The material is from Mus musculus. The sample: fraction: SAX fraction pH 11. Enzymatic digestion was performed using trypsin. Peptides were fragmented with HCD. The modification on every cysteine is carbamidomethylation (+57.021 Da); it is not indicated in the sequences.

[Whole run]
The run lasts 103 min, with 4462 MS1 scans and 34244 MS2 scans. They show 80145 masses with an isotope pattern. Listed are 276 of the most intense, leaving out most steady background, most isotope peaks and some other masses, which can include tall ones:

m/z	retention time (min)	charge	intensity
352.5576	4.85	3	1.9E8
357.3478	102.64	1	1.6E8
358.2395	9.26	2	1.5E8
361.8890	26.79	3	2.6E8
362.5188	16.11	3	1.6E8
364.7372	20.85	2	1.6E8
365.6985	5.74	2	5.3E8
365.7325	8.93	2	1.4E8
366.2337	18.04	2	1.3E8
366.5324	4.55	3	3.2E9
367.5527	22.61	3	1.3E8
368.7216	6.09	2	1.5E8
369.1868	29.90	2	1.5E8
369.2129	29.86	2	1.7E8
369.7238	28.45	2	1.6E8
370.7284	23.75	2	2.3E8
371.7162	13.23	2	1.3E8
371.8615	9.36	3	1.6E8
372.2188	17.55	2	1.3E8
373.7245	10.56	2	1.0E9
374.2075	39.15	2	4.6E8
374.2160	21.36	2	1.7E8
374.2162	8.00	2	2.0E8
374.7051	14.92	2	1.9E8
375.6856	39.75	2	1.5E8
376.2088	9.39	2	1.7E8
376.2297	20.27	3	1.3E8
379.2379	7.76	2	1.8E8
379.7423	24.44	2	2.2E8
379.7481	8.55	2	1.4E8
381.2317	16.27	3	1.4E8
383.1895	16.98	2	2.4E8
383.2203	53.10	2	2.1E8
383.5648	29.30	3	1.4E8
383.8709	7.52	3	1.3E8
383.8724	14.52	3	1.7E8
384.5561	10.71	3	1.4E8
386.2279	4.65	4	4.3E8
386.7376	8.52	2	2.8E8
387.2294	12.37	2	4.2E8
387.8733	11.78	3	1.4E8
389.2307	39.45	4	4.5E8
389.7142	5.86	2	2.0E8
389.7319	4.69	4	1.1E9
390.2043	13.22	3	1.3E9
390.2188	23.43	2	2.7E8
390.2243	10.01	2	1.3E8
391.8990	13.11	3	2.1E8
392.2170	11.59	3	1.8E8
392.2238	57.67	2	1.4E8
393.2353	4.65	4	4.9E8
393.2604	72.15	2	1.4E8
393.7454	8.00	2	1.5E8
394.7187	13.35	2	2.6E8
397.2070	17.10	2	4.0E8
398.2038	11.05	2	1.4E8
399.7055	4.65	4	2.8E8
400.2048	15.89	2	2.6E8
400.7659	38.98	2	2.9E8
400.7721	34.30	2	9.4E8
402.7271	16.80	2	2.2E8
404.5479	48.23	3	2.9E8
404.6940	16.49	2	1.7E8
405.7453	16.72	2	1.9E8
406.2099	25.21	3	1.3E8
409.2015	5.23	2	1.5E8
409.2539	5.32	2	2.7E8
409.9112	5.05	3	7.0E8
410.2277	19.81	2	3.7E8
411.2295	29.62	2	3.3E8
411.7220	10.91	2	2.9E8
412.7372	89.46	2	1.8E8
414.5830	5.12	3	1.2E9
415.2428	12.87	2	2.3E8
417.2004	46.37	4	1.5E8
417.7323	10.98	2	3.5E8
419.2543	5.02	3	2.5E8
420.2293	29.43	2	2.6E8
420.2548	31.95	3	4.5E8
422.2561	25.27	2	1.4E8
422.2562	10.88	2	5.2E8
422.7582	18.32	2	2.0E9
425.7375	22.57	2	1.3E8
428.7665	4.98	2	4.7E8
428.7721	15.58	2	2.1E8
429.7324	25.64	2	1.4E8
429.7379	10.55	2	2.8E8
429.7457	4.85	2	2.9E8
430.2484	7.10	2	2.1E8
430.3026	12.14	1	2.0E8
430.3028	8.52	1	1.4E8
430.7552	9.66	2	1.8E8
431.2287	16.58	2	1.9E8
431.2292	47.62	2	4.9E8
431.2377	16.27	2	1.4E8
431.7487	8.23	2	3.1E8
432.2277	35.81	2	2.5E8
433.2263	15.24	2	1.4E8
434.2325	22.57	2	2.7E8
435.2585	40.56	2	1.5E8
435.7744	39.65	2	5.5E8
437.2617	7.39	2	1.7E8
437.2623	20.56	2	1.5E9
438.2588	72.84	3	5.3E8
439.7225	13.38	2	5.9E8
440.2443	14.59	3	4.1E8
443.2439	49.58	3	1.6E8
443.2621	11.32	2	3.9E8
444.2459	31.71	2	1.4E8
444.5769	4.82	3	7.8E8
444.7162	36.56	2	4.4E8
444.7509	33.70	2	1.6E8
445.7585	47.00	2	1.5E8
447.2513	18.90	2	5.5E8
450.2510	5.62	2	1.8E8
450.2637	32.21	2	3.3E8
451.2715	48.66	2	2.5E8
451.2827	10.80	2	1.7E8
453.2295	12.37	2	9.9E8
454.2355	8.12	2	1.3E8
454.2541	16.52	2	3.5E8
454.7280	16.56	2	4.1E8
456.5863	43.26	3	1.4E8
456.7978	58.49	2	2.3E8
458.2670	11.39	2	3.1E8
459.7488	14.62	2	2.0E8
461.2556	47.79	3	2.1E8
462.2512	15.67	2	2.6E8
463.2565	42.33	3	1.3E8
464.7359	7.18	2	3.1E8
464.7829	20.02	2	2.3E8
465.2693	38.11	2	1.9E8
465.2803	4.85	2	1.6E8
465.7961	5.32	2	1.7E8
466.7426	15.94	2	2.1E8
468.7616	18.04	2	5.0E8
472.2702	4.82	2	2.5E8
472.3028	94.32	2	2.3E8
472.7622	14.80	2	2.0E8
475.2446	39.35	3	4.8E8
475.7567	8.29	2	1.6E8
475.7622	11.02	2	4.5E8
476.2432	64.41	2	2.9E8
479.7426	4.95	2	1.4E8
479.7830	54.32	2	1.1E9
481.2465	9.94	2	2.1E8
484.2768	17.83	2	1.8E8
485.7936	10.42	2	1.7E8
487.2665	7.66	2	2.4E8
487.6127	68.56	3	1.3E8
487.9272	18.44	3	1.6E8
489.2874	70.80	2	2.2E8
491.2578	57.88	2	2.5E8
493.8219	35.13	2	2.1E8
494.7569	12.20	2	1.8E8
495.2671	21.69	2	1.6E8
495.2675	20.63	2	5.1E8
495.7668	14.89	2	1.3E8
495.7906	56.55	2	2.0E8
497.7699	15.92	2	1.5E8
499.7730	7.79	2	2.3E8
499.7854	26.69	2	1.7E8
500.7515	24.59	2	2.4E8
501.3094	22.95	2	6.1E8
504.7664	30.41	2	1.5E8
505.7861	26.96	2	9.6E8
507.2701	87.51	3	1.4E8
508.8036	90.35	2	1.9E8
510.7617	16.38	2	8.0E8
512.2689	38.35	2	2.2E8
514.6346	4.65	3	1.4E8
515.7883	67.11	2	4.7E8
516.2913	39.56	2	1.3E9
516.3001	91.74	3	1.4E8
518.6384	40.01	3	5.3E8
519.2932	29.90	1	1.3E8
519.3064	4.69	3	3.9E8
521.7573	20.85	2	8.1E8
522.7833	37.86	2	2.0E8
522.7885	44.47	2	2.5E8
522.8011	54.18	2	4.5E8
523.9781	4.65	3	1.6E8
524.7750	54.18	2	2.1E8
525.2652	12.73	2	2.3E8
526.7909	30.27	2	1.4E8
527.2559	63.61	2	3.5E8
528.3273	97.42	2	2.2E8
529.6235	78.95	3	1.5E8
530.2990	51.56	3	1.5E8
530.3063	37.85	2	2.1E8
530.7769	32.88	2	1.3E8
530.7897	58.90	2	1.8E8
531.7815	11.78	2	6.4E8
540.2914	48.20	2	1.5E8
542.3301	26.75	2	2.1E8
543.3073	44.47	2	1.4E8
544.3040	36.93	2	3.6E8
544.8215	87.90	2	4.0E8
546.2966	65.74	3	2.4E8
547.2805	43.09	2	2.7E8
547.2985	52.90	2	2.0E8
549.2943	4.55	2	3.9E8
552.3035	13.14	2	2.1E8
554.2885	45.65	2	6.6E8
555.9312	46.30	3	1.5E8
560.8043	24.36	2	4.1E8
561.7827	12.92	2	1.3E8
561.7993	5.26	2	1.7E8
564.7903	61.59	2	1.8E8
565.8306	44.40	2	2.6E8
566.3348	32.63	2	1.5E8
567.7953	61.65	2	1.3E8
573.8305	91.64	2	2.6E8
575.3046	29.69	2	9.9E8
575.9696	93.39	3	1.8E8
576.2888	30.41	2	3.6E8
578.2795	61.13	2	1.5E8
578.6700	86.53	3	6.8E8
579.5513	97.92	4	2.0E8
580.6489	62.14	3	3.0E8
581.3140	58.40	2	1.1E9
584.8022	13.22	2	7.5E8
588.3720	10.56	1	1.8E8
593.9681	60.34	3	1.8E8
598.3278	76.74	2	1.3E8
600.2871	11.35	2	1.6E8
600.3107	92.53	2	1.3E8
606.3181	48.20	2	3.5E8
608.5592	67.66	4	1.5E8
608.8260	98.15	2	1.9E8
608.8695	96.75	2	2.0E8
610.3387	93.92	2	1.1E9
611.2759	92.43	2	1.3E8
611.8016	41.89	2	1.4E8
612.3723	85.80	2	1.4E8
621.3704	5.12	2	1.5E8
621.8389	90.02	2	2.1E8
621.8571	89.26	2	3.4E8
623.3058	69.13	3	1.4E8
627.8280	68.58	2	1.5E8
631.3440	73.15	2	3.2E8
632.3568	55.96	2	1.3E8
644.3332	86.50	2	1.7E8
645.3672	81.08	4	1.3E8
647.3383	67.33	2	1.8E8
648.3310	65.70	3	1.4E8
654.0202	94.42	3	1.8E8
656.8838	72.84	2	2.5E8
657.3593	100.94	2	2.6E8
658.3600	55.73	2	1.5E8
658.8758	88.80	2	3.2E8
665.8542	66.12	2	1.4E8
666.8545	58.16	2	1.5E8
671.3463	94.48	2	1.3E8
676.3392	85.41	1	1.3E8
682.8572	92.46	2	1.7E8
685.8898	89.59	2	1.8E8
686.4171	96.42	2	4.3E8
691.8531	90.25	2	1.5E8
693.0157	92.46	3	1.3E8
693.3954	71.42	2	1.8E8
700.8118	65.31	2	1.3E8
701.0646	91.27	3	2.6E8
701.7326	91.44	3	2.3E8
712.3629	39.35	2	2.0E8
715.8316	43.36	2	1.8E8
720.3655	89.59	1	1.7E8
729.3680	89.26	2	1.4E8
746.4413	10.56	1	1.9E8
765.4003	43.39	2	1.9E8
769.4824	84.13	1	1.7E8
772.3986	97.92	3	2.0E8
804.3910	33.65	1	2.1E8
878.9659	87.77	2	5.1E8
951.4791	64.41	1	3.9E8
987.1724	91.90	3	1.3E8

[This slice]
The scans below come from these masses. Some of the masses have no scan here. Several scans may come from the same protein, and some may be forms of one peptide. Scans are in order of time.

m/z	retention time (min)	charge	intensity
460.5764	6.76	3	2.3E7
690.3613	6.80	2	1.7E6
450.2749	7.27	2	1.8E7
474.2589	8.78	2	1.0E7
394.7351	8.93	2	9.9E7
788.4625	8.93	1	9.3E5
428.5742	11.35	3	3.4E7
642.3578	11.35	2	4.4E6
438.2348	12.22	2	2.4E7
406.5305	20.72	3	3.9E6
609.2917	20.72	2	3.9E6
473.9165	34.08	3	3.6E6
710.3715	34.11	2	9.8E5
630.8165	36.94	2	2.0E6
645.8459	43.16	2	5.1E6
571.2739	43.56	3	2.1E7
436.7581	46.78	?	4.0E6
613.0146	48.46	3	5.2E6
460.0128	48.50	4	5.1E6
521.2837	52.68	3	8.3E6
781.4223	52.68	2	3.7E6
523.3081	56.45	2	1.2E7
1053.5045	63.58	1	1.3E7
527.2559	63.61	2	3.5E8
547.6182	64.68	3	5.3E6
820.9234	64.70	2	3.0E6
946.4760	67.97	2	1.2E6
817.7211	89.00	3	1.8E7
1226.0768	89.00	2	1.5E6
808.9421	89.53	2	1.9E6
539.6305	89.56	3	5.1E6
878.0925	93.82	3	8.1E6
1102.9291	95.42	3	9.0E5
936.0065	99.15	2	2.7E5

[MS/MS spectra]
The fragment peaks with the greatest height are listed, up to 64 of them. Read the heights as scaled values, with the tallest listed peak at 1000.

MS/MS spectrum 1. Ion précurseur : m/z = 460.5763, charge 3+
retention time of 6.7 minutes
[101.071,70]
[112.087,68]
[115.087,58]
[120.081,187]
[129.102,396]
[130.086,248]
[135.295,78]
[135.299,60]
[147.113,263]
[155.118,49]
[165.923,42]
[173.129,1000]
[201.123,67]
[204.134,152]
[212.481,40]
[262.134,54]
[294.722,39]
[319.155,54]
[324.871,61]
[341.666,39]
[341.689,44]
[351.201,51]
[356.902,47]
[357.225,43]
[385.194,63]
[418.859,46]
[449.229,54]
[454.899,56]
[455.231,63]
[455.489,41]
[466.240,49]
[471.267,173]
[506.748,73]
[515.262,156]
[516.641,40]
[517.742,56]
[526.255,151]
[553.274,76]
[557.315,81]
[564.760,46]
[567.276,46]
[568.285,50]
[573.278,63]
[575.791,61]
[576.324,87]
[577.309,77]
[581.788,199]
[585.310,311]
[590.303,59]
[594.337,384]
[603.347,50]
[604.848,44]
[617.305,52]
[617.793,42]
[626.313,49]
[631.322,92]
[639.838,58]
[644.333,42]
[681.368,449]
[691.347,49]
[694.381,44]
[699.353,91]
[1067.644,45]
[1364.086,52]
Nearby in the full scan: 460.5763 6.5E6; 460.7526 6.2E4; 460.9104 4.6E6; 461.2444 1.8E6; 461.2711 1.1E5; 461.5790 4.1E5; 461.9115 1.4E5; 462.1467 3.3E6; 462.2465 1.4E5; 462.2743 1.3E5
Rank 1: TVRNNNSSRFGK
Probability: 99%
Protein: Unconventional myosin-VI (Myo6, Q64331) (or a close relative)
Assignments: 147.113 [y1+]; 204.134 [y2+]; 351.201 [y3+]; 594.337 [y5+]; 681.368 [y6+]; 455.231 [y8++]; 590.303 [y10++]; 639.838 [y11++]; 201.123 [b2+]; 357.225 [b3+]; 471.267 [b4+]; 585.310 [b5+]; 699.353 [b6+]; 515.262 [b9++]; 617.305 [b11++]; 129.102 [y1-H2O+]; 130.086 [y1-NH3+]; 576.324 [y5-H2O+]; 577.309 [y5-NH3+]; 581.788 [y10-NH3++]; 631.322 [y11-NH3++]; 568.285 [b5-NH3+]; 341.666 [b6-NH3++]; 506.748 [b9-NH3++]; 173.129 [a2+]; 557.315 [a5+]; 454.899 [prec-NH3+++]; 385.194 [RNN internal]; 112.087 [immonium R-NH3]; 120.081 [immonium F]

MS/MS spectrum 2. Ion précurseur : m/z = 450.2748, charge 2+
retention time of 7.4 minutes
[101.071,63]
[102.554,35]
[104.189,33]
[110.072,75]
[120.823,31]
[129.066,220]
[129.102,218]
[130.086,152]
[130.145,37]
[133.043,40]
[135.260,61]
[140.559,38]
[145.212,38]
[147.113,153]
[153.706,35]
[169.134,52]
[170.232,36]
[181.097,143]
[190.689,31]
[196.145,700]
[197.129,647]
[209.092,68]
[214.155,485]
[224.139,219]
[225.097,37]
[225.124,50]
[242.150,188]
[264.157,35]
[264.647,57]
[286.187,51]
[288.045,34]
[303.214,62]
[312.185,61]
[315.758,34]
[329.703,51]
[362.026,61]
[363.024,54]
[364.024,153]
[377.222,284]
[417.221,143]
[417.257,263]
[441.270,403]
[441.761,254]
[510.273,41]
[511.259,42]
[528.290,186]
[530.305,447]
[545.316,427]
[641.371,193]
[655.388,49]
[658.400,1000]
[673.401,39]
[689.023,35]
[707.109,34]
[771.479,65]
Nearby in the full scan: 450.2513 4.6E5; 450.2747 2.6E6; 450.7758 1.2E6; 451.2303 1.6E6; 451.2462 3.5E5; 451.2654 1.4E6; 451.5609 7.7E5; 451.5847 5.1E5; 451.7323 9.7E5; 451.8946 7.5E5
Rank 1: QILQNRK
Probability: 99%
Protein: Unconventional myosin-VI (Myo6, Q64331)
Assignments: 147.113 [y1+]; 303.214 [y2+]; 417.257 [y3+]; 545.316 [y4+]; 658.400 [y5+]; 329.703 [y5++]; 771.479 [y6+]; 242.150 [b2+]; 377.222 [b6++]; 129.102 [y1-H2O+]; 130.086 [y1-NH3+]; 286.187 [y2-NH3+]; 528.290 [y4-NH3+]; 264.647 [y4-NH3++]; 641.371 [y5-NH3+]; 224.139 [b2-H2O+]; 225.124 [b2-NH3+]; 101.071 [a1+]; 214.155 [a2+]; 441.270 [prec-H2O++]; 441.761 [prec-NH3++]

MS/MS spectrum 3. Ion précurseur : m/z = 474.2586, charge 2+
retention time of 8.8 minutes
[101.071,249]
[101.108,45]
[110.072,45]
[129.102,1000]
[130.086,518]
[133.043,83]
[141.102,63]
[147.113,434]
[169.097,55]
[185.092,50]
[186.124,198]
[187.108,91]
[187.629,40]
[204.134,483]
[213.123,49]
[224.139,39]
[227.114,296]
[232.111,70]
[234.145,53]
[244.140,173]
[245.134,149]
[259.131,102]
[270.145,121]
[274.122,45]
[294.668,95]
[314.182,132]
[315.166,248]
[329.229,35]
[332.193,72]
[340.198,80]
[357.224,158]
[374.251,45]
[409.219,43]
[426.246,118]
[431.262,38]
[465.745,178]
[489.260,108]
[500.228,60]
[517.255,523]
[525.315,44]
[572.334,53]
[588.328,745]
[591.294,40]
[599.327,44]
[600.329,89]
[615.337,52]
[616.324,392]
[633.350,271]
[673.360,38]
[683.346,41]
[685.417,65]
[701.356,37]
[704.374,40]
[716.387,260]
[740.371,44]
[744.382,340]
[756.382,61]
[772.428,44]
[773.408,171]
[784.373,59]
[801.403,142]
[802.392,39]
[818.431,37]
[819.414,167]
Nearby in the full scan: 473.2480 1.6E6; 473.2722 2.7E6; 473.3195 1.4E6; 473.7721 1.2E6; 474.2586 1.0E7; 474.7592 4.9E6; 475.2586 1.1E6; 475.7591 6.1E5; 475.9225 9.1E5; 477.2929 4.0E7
Rank 1: SRICVQGK
Probability: 99%
Protein: Unconventional myosin-VI (Myo6, Q64331)
Assignments: 147.113 [y1+]; 204.134 [y2+]; 332.193 [y3+]; 431.262 [y4+]; 591.294 [y5+]; 704.374 [y6+]; 244.140 [b2+]; 357.224 [b3+]; 517.255 [b4+]; 259.131 [b4++]; 616.324 [b5+]; 744.382 [b6+]; 801.403 [b7+]; 129.102 [y1-H2O+]; 130.086 [y1-NH3+]; 186.124 [y2-H2O+]; 187.108 [y2-NH3+]; 314.182 [y3-H2O+]; 315.166 [y3-NH3+]; 227.114 [b2-NH3+]; 340.198 [b3-NH3+]; 500.228 [b4-NH3+]; 784.373 [b7-NH3+]; 329.229 [a3+]; 489.260 [a4+]; 588.328 [a5+]; 716.387 [a6+]; 773.408 [a7+]; 465.745 [prec-NH3++]; 274.122 [IC internal]; 101.071 [immonium Q]; 101.108 [immonium K]; 133.043 [immonium C(cam)]

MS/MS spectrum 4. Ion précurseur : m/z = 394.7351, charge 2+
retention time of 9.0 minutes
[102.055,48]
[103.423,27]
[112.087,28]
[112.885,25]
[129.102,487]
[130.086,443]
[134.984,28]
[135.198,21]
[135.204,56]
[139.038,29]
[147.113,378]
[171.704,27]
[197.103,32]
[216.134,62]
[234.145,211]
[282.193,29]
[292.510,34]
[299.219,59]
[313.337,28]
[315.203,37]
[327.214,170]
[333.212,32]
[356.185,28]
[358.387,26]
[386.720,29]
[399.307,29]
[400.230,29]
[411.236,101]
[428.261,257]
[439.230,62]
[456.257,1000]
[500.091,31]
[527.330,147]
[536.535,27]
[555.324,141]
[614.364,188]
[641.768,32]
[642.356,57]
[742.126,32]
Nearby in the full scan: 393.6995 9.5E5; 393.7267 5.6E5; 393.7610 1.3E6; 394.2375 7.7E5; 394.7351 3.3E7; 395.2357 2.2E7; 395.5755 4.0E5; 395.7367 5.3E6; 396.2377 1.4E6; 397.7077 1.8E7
Rank 1: RGLEVSK
Probability: 95%
Protein: Coronin-1B (Coro1b, Q9WUM3)
Assignments: 147.113 [y1+]; 234.145 [y2+]; 333.212 [y3+]; 327.214 [b3+]; 456.257 [b4+]; 555.324 [b5+]; 642.356 [b6+]; 129.102 [y1-H2O+]; 130.086 [y1-NH3+]; 216.134 [y2-H2O+]; 315.203 [y3-H2O+]; 197.103 [b2-NH3+]; 439.230 [b4-NH3+]; 299.219 [a3+]; 428.261 [a4+]; 527.330 [a5+]; 614.364 [a6+]; 102.055 [immonium E]; 112.087 [immonium R-NH3]

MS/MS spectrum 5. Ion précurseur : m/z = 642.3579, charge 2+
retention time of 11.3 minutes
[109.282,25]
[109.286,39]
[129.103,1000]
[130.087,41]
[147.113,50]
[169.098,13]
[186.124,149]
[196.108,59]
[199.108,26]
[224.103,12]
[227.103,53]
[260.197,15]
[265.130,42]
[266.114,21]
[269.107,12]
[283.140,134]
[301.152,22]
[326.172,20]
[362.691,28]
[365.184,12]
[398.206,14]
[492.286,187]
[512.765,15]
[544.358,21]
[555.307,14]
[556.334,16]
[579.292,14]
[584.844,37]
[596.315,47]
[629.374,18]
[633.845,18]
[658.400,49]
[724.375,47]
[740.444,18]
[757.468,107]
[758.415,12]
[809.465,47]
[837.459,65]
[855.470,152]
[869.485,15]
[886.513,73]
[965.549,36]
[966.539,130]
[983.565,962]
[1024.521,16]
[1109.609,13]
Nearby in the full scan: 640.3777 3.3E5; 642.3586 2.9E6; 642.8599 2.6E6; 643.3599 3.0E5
Rank 1: DGKPEVNRQIK
Probability: 99%
Protein: Unconventional myosin-VI (Myo6, Q64331)
Assignments: 147.113 [y1+]; 260.197 [y2+]; 544.358 [y4+]; 658.400 [y5+]; 757.468 [y6+]; 886.513 [y7+]; 983.565 [y8+]; 492.286 [y8++]; 556.334 [y9++]; 584.844 [y10++]; 301.152 [b3+]; 398.206 [b4+]; 1024.521 [b9+]; 512.765 [b9++]; 129.103 [y1-H2O+]; 130.087 [y1-NH3+]; 740.444 [y6-NH3+]; 869.485 [y7-NH3+]; 965.549 [y8-H2O+]; 966.539 [y8-NH3+]; 283.140 [b3-H2O+]; 633.845 [prec-NH3++]; 186.124 [GK internal]; 199.108 [PE-CO internal]; 227.103 [PE internal]; 326.172 [PEV internal]; 596.315 [PEVNR internal]; 724.375 [PEVNRQ internal]

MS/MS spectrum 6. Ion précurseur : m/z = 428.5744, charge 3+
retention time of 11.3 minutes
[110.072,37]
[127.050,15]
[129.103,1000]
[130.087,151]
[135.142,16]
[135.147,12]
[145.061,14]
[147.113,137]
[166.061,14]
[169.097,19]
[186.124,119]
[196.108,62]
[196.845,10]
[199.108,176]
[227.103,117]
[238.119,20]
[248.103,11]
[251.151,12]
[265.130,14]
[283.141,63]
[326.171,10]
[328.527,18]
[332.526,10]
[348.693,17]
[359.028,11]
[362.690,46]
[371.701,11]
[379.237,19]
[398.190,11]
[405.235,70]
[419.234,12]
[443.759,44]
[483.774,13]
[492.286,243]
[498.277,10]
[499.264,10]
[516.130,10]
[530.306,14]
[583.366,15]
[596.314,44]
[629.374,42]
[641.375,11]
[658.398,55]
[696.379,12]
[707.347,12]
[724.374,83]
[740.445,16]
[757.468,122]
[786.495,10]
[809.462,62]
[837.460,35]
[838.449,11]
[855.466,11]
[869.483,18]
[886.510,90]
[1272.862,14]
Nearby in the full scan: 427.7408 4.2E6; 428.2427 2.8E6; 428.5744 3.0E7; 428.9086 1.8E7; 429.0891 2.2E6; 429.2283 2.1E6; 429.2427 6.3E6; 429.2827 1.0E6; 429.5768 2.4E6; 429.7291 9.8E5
The same neutral mass as scan 5, at another charge and at about the same time. Shared peaks include scan 5's y1+, y5+, y6+, y7+ and y8++.
Rank 1: DGKPEVNRQIK
Probability: 99%
Protein: Unconventional myosin-VI (Myo6, Q64331)
Assignments: 147.113 [y1+]; 658.398 [y5+]; 757.468 [y6+]; 379.237 [y6++]; 886.510 [y7+]; 443.759 [y7++]; 492.286 [y8++]; 328.527 [y8+++]; 129.103 [y1-H2O+]; 130.087 [y1-NH3+]; 641.375 [y5-NH3+]; 740.445 [y6-NH3+]; 869.483 [y7-NH3+]; 483.774 [y8-NH3++]; 283.141 [b3-H2O+]; 145.061 [a2+]; 326.171 [PEV internal]; 498.277 [VNRQ internal]; 499.264 [EVNR internal]; 596.314 [PEVNR internal]; 724.374 [PEVNRQ internal]

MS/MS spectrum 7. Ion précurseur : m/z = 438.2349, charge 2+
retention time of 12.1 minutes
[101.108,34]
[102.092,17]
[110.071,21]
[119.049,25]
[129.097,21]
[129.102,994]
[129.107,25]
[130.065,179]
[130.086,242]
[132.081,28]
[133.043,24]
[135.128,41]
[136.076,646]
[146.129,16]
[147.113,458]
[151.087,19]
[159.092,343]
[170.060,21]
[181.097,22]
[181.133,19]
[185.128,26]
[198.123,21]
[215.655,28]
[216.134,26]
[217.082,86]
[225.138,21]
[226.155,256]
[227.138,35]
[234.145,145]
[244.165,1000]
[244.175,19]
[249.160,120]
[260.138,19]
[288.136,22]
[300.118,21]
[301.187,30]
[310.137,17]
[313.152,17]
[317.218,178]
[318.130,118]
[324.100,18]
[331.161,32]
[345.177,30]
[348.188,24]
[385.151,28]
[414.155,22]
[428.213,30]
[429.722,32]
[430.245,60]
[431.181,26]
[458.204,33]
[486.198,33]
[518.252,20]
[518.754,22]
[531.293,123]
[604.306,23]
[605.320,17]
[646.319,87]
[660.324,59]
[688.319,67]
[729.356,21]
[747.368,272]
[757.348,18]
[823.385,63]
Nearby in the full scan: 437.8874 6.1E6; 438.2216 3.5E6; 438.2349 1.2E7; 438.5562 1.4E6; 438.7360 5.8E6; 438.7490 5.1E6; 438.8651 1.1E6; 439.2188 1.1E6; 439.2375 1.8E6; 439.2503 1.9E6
Rank 1: KTDTWPK
Probability: 99%
Protein: Hydroxymethylglutaryl-CoA synthase, mitochondrial (Hmgcs2, P54869)
Assignments: 147.113 [y1+]; 244.165 [y2+]; 430.245 [y3+]; 531.293 [y4+]; 646.319 [y5+]; 747.368 [y6+]; 345.177 [b3+]; 729.356 [b6+]; 129.102 [y1-H2O+]; 130.086 [y1-NH3+]; 226.155 [y2-H2O+]; 227.138 [y2-NH3+]; 428.213 [b4-H2O+]; 101.108 [a1+]; 429.722 [prec-NH3++]; 217.082 [TD internal]; 260.138 [TW-CO internal]; 288.136 [TW internal]; 300.118 [TDT-H2O internal]; 318.130 [TDT internal]; 159.092 [immonium W]

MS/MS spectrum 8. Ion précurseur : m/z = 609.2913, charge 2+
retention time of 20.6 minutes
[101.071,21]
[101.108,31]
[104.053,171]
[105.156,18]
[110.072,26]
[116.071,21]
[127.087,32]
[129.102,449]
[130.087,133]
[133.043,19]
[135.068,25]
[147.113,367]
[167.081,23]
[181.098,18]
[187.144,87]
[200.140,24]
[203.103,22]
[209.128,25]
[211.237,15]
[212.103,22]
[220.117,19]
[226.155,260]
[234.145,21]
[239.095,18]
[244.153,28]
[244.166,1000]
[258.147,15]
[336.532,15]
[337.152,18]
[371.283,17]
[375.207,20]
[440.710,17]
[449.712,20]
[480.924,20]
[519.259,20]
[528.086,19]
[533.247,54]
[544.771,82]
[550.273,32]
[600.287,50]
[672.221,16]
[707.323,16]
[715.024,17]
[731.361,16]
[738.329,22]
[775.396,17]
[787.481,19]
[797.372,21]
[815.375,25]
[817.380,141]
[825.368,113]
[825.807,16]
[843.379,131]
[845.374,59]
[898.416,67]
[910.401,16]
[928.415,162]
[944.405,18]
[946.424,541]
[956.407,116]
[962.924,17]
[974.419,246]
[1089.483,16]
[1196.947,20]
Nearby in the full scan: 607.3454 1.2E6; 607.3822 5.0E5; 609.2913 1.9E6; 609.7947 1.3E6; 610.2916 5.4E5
Rank 1: EPQRGMGSMPK
Probability: 99%
Protein: Coronin-1B (Coro1b, Q9WUM3)
Assignments: 147.113 [y1+]; 244.166 [y2+]; 375.207 [y3+]; 519.259 [y5+]; 707.323 [y7+]; 544.771 [y10++]; 843.379 [b8+]; 974.419 [b9+]; 129.102 [y1-H2O+]; 130.087 [y1-NH3+]; 226.155 [y2-H2O+]; 337.152 [b3-H2O+]; 550.273 [b5-H2O+]; 738.329 [b7-H2O+]; 825.368 [b8-H2O+]; 956.407 [b9-H2O+]; 946.424 [a9+]; 600.287 [prec-H2O++]; 101.071 [immonium Q]; 101.108 [immonium K]; 104.053 [immonium M]

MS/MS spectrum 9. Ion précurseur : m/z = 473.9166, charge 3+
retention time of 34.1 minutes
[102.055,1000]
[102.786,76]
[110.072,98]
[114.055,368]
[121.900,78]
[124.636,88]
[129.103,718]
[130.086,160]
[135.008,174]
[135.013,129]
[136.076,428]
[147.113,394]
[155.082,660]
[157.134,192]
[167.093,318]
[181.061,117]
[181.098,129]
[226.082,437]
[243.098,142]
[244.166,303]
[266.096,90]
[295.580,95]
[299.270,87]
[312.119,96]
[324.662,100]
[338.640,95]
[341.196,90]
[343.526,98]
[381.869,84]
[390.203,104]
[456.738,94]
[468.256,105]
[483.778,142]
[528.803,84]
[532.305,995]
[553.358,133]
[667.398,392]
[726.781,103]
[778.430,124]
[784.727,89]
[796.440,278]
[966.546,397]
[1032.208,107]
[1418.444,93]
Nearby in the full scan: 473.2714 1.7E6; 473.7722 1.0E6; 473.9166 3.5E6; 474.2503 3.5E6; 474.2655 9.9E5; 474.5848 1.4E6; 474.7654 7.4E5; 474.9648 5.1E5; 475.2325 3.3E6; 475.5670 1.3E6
Rank 1: [Acetyl]-AENPGLENHRIK
Probability: 99%
Protein: Importin subunit alpha-4 (Kpna3, O35344)
Assignments: 147.113 [y1+]; 553.358 [y4+]; 667.398 [y5+]; 796.440 [y6+]; 966.546 [y8+]; 483.778 [y8++]; 532.305 [y9++]; 114.055 [b1+]; 243.098 [b2+]; 129.103 [y1-H2O+]; 130.086 [y1-NH3+]; 778.430 [y6-H2O+]; 102.055 [immonium E]; 110.072 [immonium H]

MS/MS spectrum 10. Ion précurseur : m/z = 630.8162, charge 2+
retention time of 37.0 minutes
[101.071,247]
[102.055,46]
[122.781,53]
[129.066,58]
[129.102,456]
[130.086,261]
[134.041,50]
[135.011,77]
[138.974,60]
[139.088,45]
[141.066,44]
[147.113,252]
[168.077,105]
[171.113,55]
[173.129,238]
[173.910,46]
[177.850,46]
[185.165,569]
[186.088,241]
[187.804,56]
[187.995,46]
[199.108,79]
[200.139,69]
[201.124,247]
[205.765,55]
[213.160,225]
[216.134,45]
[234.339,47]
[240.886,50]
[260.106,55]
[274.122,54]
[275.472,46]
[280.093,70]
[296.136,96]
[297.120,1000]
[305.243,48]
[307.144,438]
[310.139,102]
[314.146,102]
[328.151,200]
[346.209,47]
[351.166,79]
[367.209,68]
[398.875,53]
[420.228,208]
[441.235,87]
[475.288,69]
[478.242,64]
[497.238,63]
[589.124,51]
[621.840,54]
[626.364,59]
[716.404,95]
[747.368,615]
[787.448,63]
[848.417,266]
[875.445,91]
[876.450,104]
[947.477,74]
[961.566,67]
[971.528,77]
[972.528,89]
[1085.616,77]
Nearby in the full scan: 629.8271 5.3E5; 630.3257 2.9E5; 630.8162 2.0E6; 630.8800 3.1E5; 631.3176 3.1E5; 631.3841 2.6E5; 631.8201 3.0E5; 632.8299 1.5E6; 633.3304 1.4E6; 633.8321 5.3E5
Rank 1: QGQVTPTELCK
Probability: 99%
Protein: Glutamyl-tRNA(Gln) amidotransferase subunit A, mitochondrial (Qrsl1, Q9CZN8)
Assignments: 147.113 [y1+]; 307.144 [y2+]; 420.228 [y3+]; 747.368 [y6+]; 848.417 [y7+]; 947.477 [y8+]; 186.088 [b2+]; 314.146 [b3+]; 129.102 [y1-H2O+]; 130.086 [y1-NH3+]; 168.077 [b2-H2O+]; 296.136 [b3-H2O+]; 297.120 [b3-NH3+]; 497.238 [b5-NH3+]; 101.071 [a1+]; 171.113 [TP-CO internal]; 173.129 [VT-CO internal]; 199.108 [TP internal]; 201.124 [VT internal]; 274.122 [LC internal]; 310.139 [PTE-H2O internal]; 328.151 [PTE internal]; 441.235 [PTEL internal]; 102.055 [immonium E]

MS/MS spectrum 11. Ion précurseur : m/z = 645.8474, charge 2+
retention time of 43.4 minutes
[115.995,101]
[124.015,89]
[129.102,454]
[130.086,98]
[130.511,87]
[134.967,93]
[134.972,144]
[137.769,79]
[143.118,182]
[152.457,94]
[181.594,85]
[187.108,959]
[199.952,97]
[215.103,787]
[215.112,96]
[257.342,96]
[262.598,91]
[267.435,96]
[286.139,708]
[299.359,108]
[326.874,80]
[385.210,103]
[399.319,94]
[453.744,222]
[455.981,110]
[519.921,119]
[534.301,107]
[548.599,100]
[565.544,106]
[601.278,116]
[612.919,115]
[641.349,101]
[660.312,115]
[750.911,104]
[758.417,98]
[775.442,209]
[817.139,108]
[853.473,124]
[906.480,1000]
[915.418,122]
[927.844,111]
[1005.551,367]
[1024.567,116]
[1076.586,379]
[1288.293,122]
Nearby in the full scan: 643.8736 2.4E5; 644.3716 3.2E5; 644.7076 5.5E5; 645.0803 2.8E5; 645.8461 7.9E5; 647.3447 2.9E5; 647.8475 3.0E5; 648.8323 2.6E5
Rank 1: DVAVMQLRSGSK
Probability: 90%
Protein: Coatomer subunit alpha (Copa, Q8CIE6)
Assignments: 534.301 [y5+]; 775.442 [y7+]; 906.480 [y8+]; 453.744 [y8++]; 1005.551 [y9+]; 1076.586 [y10+]; 215.103 [b2+]; 286.139 [b3+]; 385.210 [b4+]; 129.102 [y1-H2O+]; 130.086 [y1-NH3+]; 758.417 [y7-NH3+]; 187.108 [a2+]

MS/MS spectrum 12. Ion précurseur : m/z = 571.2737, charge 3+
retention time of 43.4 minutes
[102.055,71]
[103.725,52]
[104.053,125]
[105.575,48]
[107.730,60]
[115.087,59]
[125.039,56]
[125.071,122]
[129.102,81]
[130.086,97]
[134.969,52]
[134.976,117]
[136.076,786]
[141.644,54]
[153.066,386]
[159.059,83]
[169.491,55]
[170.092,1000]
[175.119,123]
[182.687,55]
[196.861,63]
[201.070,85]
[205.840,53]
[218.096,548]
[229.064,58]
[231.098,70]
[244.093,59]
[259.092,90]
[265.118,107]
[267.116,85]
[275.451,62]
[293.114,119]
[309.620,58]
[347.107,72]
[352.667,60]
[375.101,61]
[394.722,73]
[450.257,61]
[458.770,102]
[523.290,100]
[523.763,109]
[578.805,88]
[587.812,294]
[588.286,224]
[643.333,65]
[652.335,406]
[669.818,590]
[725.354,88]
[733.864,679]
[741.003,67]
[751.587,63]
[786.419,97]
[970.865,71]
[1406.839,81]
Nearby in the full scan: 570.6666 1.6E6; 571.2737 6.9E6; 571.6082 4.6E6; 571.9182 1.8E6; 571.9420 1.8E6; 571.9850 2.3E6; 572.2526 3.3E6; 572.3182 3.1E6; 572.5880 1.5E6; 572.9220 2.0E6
Rank 1: unknown

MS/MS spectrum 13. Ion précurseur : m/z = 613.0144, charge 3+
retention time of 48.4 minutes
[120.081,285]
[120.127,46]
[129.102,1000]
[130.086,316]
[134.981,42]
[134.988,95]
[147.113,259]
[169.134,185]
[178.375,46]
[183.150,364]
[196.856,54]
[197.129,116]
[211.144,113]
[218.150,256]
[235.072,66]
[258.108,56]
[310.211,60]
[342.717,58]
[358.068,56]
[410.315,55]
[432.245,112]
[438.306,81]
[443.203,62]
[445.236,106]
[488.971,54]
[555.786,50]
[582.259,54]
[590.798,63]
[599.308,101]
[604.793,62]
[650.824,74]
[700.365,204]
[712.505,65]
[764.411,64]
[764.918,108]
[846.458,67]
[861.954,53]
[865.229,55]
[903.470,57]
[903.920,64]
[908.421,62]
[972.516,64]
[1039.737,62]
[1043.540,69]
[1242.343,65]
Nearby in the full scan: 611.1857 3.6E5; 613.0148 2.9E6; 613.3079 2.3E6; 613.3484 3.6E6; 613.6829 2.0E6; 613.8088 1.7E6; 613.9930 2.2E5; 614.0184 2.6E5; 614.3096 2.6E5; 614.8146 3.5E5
Rank 1: VPLKVEQANNARDALAK
Probability: 99%
Protein: Unconventional myosin-VI (Myo6, Q64331)
Assignments: 147.113 [y1+]; 218.150 [y2+]; 972.516 [y9+]; 1043.540 [y10+]; 650.824 [y12++]; 700.365 [y13++]; 764.411 [y14++]; 197.129 [b2+]; 310.211 [b3+]; 438.306 [b4+]; 129.102 [y1-H2O+]; 130.086 [y1-NH3+]; 211.144 [b4-NH3++]; 169.134 [a2+]; 764.918 [y14++ 13C]

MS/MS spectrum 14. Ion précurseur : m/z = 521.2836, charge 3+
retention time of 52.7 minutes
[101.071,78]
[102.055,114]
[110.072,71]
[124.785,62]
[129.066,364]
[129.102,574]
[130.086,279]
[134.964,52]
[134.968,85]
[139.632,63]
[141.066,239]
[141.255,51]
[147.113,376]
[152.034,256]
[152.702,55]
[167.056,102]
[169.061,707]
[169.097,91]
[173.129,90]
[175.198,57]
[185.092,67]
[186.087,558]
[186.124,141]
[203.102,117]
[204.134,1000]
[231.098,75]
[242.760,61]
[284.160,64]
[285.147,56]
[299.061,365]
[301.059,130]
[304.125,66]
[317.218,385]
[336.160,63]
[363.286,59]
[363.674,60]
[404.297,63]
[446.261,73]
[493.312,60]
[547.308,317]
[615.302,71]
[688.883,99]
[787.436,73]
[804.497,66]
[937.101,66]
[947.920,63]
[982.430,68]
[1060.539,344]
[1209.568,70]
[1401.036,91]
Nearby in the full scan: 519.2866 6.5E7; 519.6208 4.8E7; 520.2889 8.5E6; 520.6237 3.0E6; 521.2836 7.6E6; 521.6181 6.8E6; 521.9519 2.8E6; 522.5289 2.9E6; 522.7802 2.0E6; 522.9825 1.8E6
Rank 1: GQICRVTTVTEIGK
Probability: 99%
Protein: Coatomer subunit alpha (Copa, Q8CIE6)
Assignments: 147.113 [y1+]; 204.134 [y2+]; 317.218 [y3+]; 446.261 [y4+]; 547.308 [y5+]; 688.883 [y12++]; 186.087 [b2+]; 615.302 [b5+]; 129.102 [y1-H2O+]; 130.086 [y1-NH3+]; 186.124 [y2-H2O+]; 169.061 [b2-NH3+]; 185.092 [TT-H2O internal]; 203.102 [TT internal]; 231.098 [TE internal]; 101.071 [immonium Q]; 102.055 [immonium E]

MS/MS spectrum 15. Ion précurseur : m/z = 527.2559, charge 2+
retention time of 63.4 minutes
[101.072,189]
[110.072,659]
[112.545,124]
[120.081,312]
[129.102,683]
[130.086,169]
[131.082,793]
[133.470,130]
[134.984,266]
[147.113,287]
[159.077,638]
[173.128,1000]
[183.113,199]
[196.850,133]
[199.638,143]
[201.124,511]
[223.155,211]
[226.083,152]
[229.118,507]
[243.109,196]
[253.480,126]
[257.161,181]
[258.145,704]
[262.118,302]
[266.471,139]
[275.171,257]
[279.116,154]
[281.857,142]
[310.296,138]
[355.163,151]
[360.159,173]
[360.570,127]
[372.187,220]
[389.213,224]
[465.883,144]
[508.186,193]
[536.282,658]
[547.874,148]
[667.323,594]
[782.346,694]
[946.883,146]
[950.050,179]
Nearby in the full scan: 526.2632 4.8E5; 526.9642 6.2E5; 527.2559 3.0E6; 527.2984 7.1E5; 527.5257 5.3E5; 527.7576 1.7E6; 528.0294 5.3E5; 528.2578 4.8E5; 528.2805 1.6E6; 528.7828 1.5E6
Rank 1: ASLDMFNQK
Probability: 99%
Protein: Hydroxymethylglutaryl-CoA synthase, mitochondrial (Hmgcs2, P54869)
Assignments: 147.113 [y1+]; 275.171 [y2+]; 389.213 [y3+]; 536.282 [y4+]; 667.323 [y5+]; 782.346 [y6+]; 159.077 [b2+]; 129.102 [y1-H2O+]; 130.086 [y1-NH3+]; 257.161 [y2-H2O+]; 258.145 [y2-NH3+]; 372.187 [y3-NH3+]; 131.082 [a2+]; 173.128 [SL-CO internal]; 183.113 [SL-H2O internal]; 201.124 [SL internal]; 229.118 [LD internal]; 243.109 [NQ internal]; 262.118 [FN internal]; 279.116 [MF internal]; 360.159 [LDM internal]; 508.186 [DMFN internal]; 101.072 [immonium Q]; 120.081 [immonium F]

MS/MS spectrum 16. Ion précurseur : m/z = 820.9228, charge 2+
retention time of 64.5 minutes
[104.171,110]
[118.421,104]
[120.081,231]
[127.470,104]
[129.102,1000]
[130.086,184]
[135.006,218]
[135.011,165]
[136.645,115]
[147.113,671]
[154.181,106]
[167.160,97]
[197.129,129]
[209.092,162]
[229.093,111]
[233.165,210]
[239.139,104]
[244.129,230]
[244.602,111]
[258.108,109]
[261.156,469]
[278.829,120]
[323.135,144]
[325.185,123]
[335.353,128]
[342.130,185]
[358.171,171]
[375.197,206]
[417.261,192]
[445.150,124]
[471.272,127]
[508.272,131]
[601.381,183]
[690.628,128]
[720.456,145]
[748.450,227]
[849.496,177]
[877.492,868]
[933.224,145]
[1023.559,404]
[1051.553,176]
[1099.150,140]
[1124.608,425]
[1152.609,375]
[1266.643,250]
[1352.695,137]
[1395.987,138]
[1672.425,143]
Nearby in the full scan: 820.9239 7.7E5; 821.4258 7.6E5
Rank 1: FIRALFESSTNNNK
Probability: 99%
Protein: Unconventional myosin-VI (Myo6, Q64331)
Assignments: 147.113 [y1+]; 375.197 [y3+]; 261.156 [b2+]; 417.261 [b3+]; 601.381 [b5+]; 748.450 [b6+]; 877.492 [b7+]; 1051.553 [b9+]; 1152.609 [b10+]; 1266.643 [b11+]; 129.102 [y1-H2O+]; 130.086 [y1-NH3+]; 244.129 [y2-NH3+]; 358.171 [y3-NH3+]; 471.272 [b4-NH3+]; 233.165 [a2+]; 720.456 [a6+]; 849.496 [a7+]; 1023.559 [a9+]; 1124.608 [a10+]; 229.093 [NN internal]; 120.081 [immonium F]

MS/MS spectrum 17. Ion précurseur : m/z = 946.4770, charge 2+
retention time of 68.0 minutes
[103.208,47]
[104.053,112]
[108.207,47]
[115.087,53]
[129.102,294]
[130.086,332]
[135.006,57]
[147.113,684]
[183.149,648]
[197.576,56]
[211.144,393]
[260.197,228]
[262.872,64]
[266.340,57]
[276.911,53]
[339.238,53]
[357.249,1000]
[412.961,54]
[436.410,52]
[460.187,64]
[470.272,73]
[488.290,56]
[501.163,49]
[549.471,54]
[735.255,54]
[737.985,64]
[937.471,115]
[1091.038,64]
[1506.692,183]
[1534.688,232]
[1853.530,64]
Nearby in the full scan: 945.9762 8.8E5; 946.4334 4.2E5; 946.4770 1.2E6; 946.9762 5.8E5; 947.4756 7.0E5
Rank 1: EALRAGLNCSTETMPIK selected as M+1
Probability: 90%
Protein: Eukaryotic translation initiation factor 2 subunit 1 (Eif2s1, Q6ZWX6)
Assignments: 147.113 [y1+]; 260.197 [y2+]; 357.249 [y3+]; 488.290 [y4+]; 470.272 [b4+]; 1534.688 [b14+]; 129.102 [y1-H2O+]; 130.086 [y1-NH3+]; 339.238 [y3-H2O+]; 183.149 [PI-CO internal]; 211.144 [PI internal]; 104.053 [immonium M]

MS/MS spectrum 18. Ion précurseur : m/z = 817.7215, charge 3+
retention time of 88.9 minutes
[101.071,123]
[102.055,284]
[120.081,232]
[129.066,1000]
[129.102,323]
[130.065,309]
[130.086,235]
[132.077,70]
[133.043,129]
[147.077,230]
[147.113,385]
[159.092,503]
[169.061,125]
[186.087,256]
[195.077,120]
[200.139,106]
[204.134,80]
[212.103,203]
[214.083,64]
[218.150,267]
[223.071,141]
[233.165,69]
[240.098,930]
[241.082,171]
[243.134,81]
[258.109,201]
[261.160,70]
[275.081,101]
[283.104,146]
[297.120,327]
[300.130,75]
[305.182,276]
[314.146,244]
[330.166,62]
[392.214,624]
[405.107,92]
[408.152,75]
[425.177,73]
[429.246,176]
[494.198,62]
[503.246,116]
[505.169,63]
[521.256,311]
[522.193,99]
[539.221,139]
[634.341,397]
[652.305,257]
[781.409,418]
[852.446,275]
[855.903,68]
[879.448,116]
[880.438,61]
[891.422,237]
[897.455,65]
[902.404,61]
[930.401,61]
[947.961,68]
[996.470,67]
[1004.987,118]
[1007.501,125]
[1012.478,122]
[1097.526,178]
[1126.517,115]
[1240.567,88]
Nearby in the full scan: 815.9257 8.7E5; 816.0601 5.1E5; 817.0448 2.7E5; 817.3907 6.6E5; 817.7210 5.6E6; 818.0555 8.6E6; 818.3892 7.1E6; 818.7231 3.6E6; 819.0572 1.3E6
Rank 1: EQGQNLARQWNNCAFLESSAK
Probability: 99%
Protein: Ras-related protein Rap-1b (Rap1b, Q99JI6)
Assignments: 147.113 [y1+]; 218.150 [y2+]; 305.182 [y3+]; 392.214 [y4+]; 521.256 [y5+]; 634.341 [y6+]; 781.409 [y7+]; 852.446 [y8+]; 1012.478 [y9+]; 1126.517 [y10+]; 1240.567 [y11+]; 855.903 [y14++]; 891.422 [y15++]; 947.961 [y16++]; 1004.987 [y17++]; 1097.526 [y19++]; 258.109 [b2+]; 897.455 [b8+]; 129.102 [y1-H2O+]; 130.086 [y1-NH3+]; 200.139 [y2-H2O+]; 503.246 [y5-H2O+]; 996.470 [y17-NH3++]; 240.098 [b2-H2O+]; 241.082 [b2-NH3+]; 297.120 [b3-H2O+]; 425.177 [b4-H2O+]; 539.221 [b5-H2O+]; 652.305 [b6-H2O+]; 879.448 [b8-H2O+]; 1007.501 [b9-H2O+]; 102.055 [a1+]; 186.087 [QG internal]; 233.165 [FL-CO internal]; 243.134 [LE internal]; 261.160 [FL internal]; 275.081 [NC internal]; 300.130 [GQN internal]; 314.146 [QGQ internal]; 330.166 [LES internal]; 101.071 [immonium Q]; 120.081 [immonium F]; 133.043 [immonium C(cam)]; 159.092 [immonium W]

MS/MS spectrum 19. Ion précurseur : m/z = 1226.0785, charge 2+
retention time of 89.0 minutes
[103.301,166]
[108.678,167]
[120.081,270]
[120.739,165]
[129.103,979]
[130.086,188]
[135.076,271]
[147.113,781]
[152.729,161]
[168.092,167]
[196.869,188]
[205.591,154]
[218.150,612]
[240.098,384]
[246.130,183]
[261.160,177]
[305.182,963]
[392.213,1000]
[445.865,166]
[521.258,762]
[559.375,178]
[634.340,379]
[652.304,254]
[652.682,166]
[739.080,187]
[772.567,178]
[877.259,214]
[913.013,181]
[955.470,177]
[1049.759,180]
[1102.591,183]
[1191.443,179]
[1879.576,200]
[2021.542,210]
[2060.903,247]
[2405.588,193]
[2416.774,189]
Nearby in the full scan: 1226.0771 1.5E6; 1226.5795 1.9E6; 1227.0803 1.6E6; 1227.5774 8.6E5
Same neutral mass as scan 18, in a different charge state and at about the same time. Shared peaks include scan 18's y1+, y2+, y3+, y4+, y5+ and y6+.
Rank 1: EQGQNLARQWNNCAFLESSAK
Probability: 90%
Protein: Ras-related protein Rap-1b (Rap1b, Q99JI6)
Assignments: 147.113 [y1+]; 218.150 [y2+]; 305.182 [y3+]; 392.213 [y4+]; 521.258 [y5+]; 634.340 [y6+]; 129.103 [y1-H2O+]; 130.086 [y1-NH3+]; 240.098 [b2-H2O+]; 652.304 [b6-H2O+]; 261.160 [FL internal]; 120.081 [immonium F]

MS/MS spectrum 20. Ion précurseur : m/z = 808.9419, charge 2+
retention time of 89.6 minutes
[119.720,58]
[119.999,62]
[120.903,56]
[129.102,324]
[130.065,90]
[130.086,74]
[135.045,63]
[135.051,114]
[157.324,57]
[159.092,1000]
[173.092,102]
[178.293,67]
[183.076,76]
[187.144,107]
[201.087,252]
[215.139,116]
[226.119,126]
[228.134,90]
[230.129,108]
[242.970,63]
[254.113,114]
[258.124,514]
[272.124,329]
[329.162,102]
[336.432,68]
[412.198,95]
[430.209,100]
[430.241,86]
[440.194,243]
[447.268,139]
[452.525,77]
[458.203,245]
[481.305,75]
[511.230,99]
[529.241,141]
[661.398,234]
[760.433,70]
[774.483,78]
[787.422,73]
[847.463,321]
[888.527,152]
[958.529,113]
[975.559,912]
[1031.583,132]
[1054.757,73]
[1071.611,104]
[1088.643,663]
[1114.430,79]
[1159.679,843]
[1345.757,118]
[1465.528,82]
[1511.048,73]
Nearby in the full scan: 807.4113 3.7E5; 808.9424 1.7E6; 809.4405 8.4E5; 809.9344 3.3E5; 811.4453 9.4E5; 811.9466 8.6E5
Rank 1: EAAWAISNLTISGRK
Probability: 99%
Protein: Importin subunit alpha-4 (Kpna3, O35344) (or a close relative)
Assignments: 447.268 [y4+]; 661.398 [y6+]; 774.483 [y7+]; 888.527 [y8+]; 975.559 [y9+]; 1088.643 [y10+]; 1159.679 [y11+]; 1345.757 [y12+]; 201.087 [b2+]; 272.124 [b3+]; 458.203 [b4+]; 529.241 [b5+]; 129.102 [y1-H2O+]; 130.086 [y1-NH3+]; 430.241 [y4-NH3+]; 958.529 [y9-NH3+]; 1071.611 [y10-NH3+]; 183.076 [b2-H2O+]; 254.113 [b3-H2O+]; 440.194 [b4-H2O+]; 511.230 [b5-H2O+]; 173.092 [a2+]; 430.209 [a4+]; 187.144 [LT-CO internal]; 215.139 [LT internal]; 228.134 [NL internal]; 230.129 [AW-CO internal]; 258.124 [AW internal]; 329.162 [AAW internal]; 159.092 [immonium W]

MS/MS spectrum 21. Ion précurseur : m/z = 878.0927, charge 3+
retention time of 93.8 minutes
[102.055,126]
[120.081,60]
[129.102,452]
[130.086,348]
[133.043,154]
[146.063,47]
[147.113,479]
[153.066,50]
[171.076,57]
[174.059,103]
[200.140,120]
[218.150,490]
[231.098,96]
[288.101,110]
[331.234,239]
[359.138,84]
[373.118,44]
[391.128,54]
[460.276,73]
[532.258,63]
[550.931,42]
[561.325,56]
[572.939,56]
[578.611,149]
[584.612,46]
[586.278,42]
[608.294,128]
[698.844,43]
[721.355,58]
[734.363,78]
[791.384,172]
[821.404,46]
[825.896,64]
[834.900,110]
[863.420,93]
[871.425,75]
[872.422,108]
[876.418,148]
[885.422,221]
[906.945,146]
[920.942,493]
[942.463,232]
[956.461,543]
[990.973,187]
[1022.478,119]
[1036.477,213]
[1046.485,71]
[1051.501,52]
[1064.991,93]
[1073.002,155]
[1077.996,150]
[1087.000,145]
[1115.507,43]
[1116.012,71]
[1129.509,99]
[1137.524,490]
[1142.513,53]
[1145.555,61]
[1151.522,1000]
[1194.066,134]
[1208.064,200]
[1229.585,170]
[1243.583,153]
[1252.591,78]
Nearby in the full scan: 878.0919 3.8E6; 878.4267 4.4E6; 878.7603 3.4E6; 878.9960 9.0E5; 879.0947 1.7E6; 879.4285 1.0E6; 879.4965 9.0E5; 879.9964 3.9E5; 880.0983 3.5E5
Rank 1: [Acetyl]-MNAARTGYRVFSANSTAACTELAK
Probability: 99%
Protein: Phosphoribosyl pyrophosphate synthase-associated protein 1 (Prpsap1, Q9D0M1)
Assignments: 147.113 [y1+]; 218.150 [y2+]; 331.234 [y3+]; 460.276 [y4+]; 561.325 [y5+]; 721.355 [y6+]; 1051.501 [y10+]; 174.059 [b1+]; 288.101 [b2+]; 359.138 [b3+]; 586.278 [b5+]; 532.258 [b9++]; 698.844 [b12++]; 734.363 [b13++]; 791.384 [b14++]; 834.900 [b15++]; 885.422 [b16++]; 920.942 [b17++]; 956.461 [b18++]; 1036.477 [b19++]; 1087.000 [b20++]; 1151.522 [b21++]; 1208.064 [b22++]; 1243.583 [b23++]; 129.102 [y1-H2O+]; 130.086 [y1-NH3+]; 200.140 [y2-H2O+]; 1046.485 [b9-NH3+]; 1145.555 [b10-NH3+]; 825.896 [b15-H2O++]; 876.418 [b16-H2O++]; 1077.996 [b20-H2O++]; 1142.513 [b21-H2O++]; 146.063 [a1+]; 872.422 [prec-NH3+++]; 231.098 [TE internal]; 373.118 [CTE-H2O internal]; 391.128 [CTE internal]; 102.055 [immonium E]; 120.081 [immonium F]; 133.043 [immonium C(cam)]

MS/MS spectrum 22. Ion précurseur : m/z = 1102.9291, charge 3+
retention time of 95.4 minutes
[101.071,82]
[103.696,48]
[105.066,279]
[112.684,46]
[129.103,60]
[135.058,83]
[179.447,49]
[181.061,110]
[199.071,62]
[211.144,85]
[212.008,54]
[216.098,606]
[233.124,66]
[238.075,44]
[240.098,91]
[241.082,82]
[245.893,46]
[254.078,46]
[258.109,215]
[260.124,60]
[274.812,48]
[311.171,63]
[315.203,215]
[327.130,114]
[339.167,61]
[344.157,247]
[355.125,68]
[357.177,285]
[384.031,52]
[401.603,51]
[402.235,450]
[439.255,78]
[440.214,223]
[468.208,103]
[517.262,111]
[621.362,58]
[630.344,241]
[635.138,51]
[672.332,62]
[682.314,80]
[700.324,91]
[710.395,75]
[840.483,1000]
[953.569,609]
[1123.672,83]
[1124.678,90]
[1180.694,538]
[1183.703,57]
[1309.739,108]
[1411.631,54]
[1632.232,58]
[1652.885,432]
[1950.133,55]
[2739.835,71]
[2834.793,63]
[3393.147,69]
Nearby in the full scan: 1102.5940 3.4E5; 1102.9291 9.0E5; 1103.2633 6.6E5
Rank 1: EAVQCVQELASPSLLFIFVRLGIESTLER selected as M+2
Probability: 25%
Not ruled out: QASGRPHGPHGLFLRYGVEALTLRGINSFR 5%
Different peptides fit this precursor.
Protein: Eukaryotic translation initiation factor 4 gamma 1 (Eif4g1, Q6NZJ6), if the peptide is right
Assignments, assuming the first: 710.395 [y12++]; 840.483 [y14++]; 953.569 [y16++]; 1309.739 [y23++]; 1652.885 [prec++]; 339.167 [VQE-H2O internal]; 357.177 [VQE internal]; 101.071 [immonium Q]

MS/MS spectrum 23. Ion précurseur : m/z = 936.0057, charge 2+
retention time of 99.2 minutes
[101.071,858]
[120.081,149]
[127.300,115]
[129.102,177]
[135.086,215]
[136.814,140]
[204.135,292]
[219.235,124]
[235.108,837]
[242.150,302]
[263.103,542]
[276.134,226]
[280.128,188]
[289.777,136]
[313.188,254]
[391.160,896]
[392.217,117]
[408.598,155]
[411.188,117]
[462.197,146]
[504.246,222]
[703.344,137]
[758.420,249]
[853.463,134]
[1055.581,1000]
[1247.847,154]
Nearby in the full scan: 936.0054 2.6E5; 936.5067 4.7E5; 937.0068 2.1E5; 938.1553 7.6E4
Rank 1: DFQLQALPLSGNAQALGK
Probability: 90%
Protein: Diacylglycerol kinase theta (Dgkq, Q6P5E8)
Assignments: 204.135 [y2+]; 758.420 [y8+]; 1055.581 [y11+]; 263.103 [b2+]; 391.160 [b3+]; 504.246 [b4+]; 703.344 [b6+]; 129.102 [y1-H2O+]; 235.108 [a2+]; 242.150 [QL internal]; 276.134 [FQ internal]; 313.188 [LQA internal]; 101.071 [immonium Q]; 120.081 [immonium F]

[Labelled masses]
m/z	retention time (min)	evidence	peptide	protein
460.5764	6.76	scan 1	TVRNNNSSRFGK	Myo6 (or a close relative)
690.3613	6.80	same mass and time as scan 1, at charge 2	TVRNNNSSRFGK	Myo6 (or a close relative)
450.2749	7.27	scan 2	QILQNRK	Myo6
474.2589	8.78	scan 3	SRICVQGK	Myo6
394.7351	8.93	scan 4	RGLEVSK	Coro1b
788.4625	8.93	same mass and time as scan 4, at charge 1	RGLEVSK	Coro1b
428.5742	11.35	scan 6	DGKPEVNRQIK	Myo6
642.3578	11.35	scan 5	DGKPEVNRQIK	Myo6
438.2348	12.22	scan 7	KTDTWPK	Hmgcs2
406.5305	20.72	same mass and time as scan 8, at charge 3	EPQRGMGSMPK	Coro1b
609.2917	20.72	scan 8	EPQRGMGSMPK	Coro1b
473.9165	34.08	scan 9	[Acetyl]-AENPGLENHRIK	Kpna3
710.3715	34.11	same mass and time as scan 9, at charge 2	[Acetyl]-AENPGLENHRIK	Kpna3
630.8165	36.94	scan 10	QGQVTPTELCK	Qrsl1
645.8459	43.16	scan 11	DVAVMQLRSGSK	Copa
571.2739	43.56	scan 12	no label	-
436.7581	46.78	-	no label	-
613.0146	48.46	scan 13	VPLKVEQANNARDALAK	Myo6
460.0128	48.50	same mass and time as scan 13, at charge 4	VPLKVEQANNARDALAK	Myo6
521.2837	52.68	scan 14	GQICRVTTVTEIGK	Copa
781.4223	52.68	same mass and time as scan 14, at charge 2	GQICRVTTVTEIGK	Copa
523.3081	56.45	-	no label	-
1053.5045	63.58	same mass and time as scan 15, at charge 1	ASLDMFNQK	Hmgcs2
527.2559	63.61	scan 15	ASLDMFNQK	Hmgcs2
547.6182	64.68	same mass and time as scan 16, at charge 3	FIRALFESSTNNNK	Myo6
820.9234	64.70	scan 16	FIRALFESSTNNNK	Myo6
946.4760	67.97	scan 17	EALRAGLNCSTETMPIK selected as M+1	Eif2s1
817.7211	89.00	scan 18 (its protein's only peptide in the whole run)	EQGQNLARQWNNCAFLESSAK	Rap1b (rests on one peptide)
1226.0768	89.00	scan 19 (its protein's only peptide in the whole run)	EQGQNLARQWNNCAFLESSAK	Rap1b (rests on one peptide)
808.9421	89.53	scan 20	EAAWAISNLTISGRK	Kpna3 (or a close relative)
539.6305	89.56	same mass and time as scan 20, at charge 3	EAAWAISNLTISGRK	Kpna3 (or a close relative)
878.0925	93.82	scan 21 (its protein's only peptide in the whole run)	[Acetyl]-MNAARTGYRVFSANSTAACTELAK	Prpsap1 (rests on one peptide)
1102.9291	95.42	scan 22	EAVQCVQELASPSLLFIFVRLGIESTLER selected as M+2 (only a guess)	Eif4g1, if the peptide is right
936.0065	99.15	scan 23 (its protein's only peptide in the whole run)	DFQLQALPLSGNAQALGK	Dgkq (rests on one peptide)

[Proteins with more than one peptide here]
- Scans 1, 2, 3, 5, 6, 13 and 16: 6 peptides of Unconventional myosin-VI (Myo6, Q64331). These scans cover residues 197-208, 233-240, 290-296, 409-425, 616-629 and 862-872 of its 1262 residues. 1 of the peptides could also come from a close relative.
- Scans 4 and 8: 2 peptides of Coronin-1B (Coro1b, Q9WUM3). These scans cover residues 314-331 of its 484 residues.
- Scans 7 and 15: 2 peptides of Hydroxymethylglutaryl-CoA synthase, mitochondrial (Hmgcs2, P54869). These scans cover residues 46-52 and 359-367 of its 508 residues.
- Scans 9 and 20: 2 peptides of Importin subunit alpha-4 (Kpna3, O35344). These scans cover residues 2-13 and 387-401 of its 521 residues. 1 of the peptides could also come from a close relative.
- Scans 11 and 14: 2 peptides of Coatomer subunit alpha (Copa, Q8CIE6). These scans cover residues 351-362 and 1198-1211 of its 1224 residues.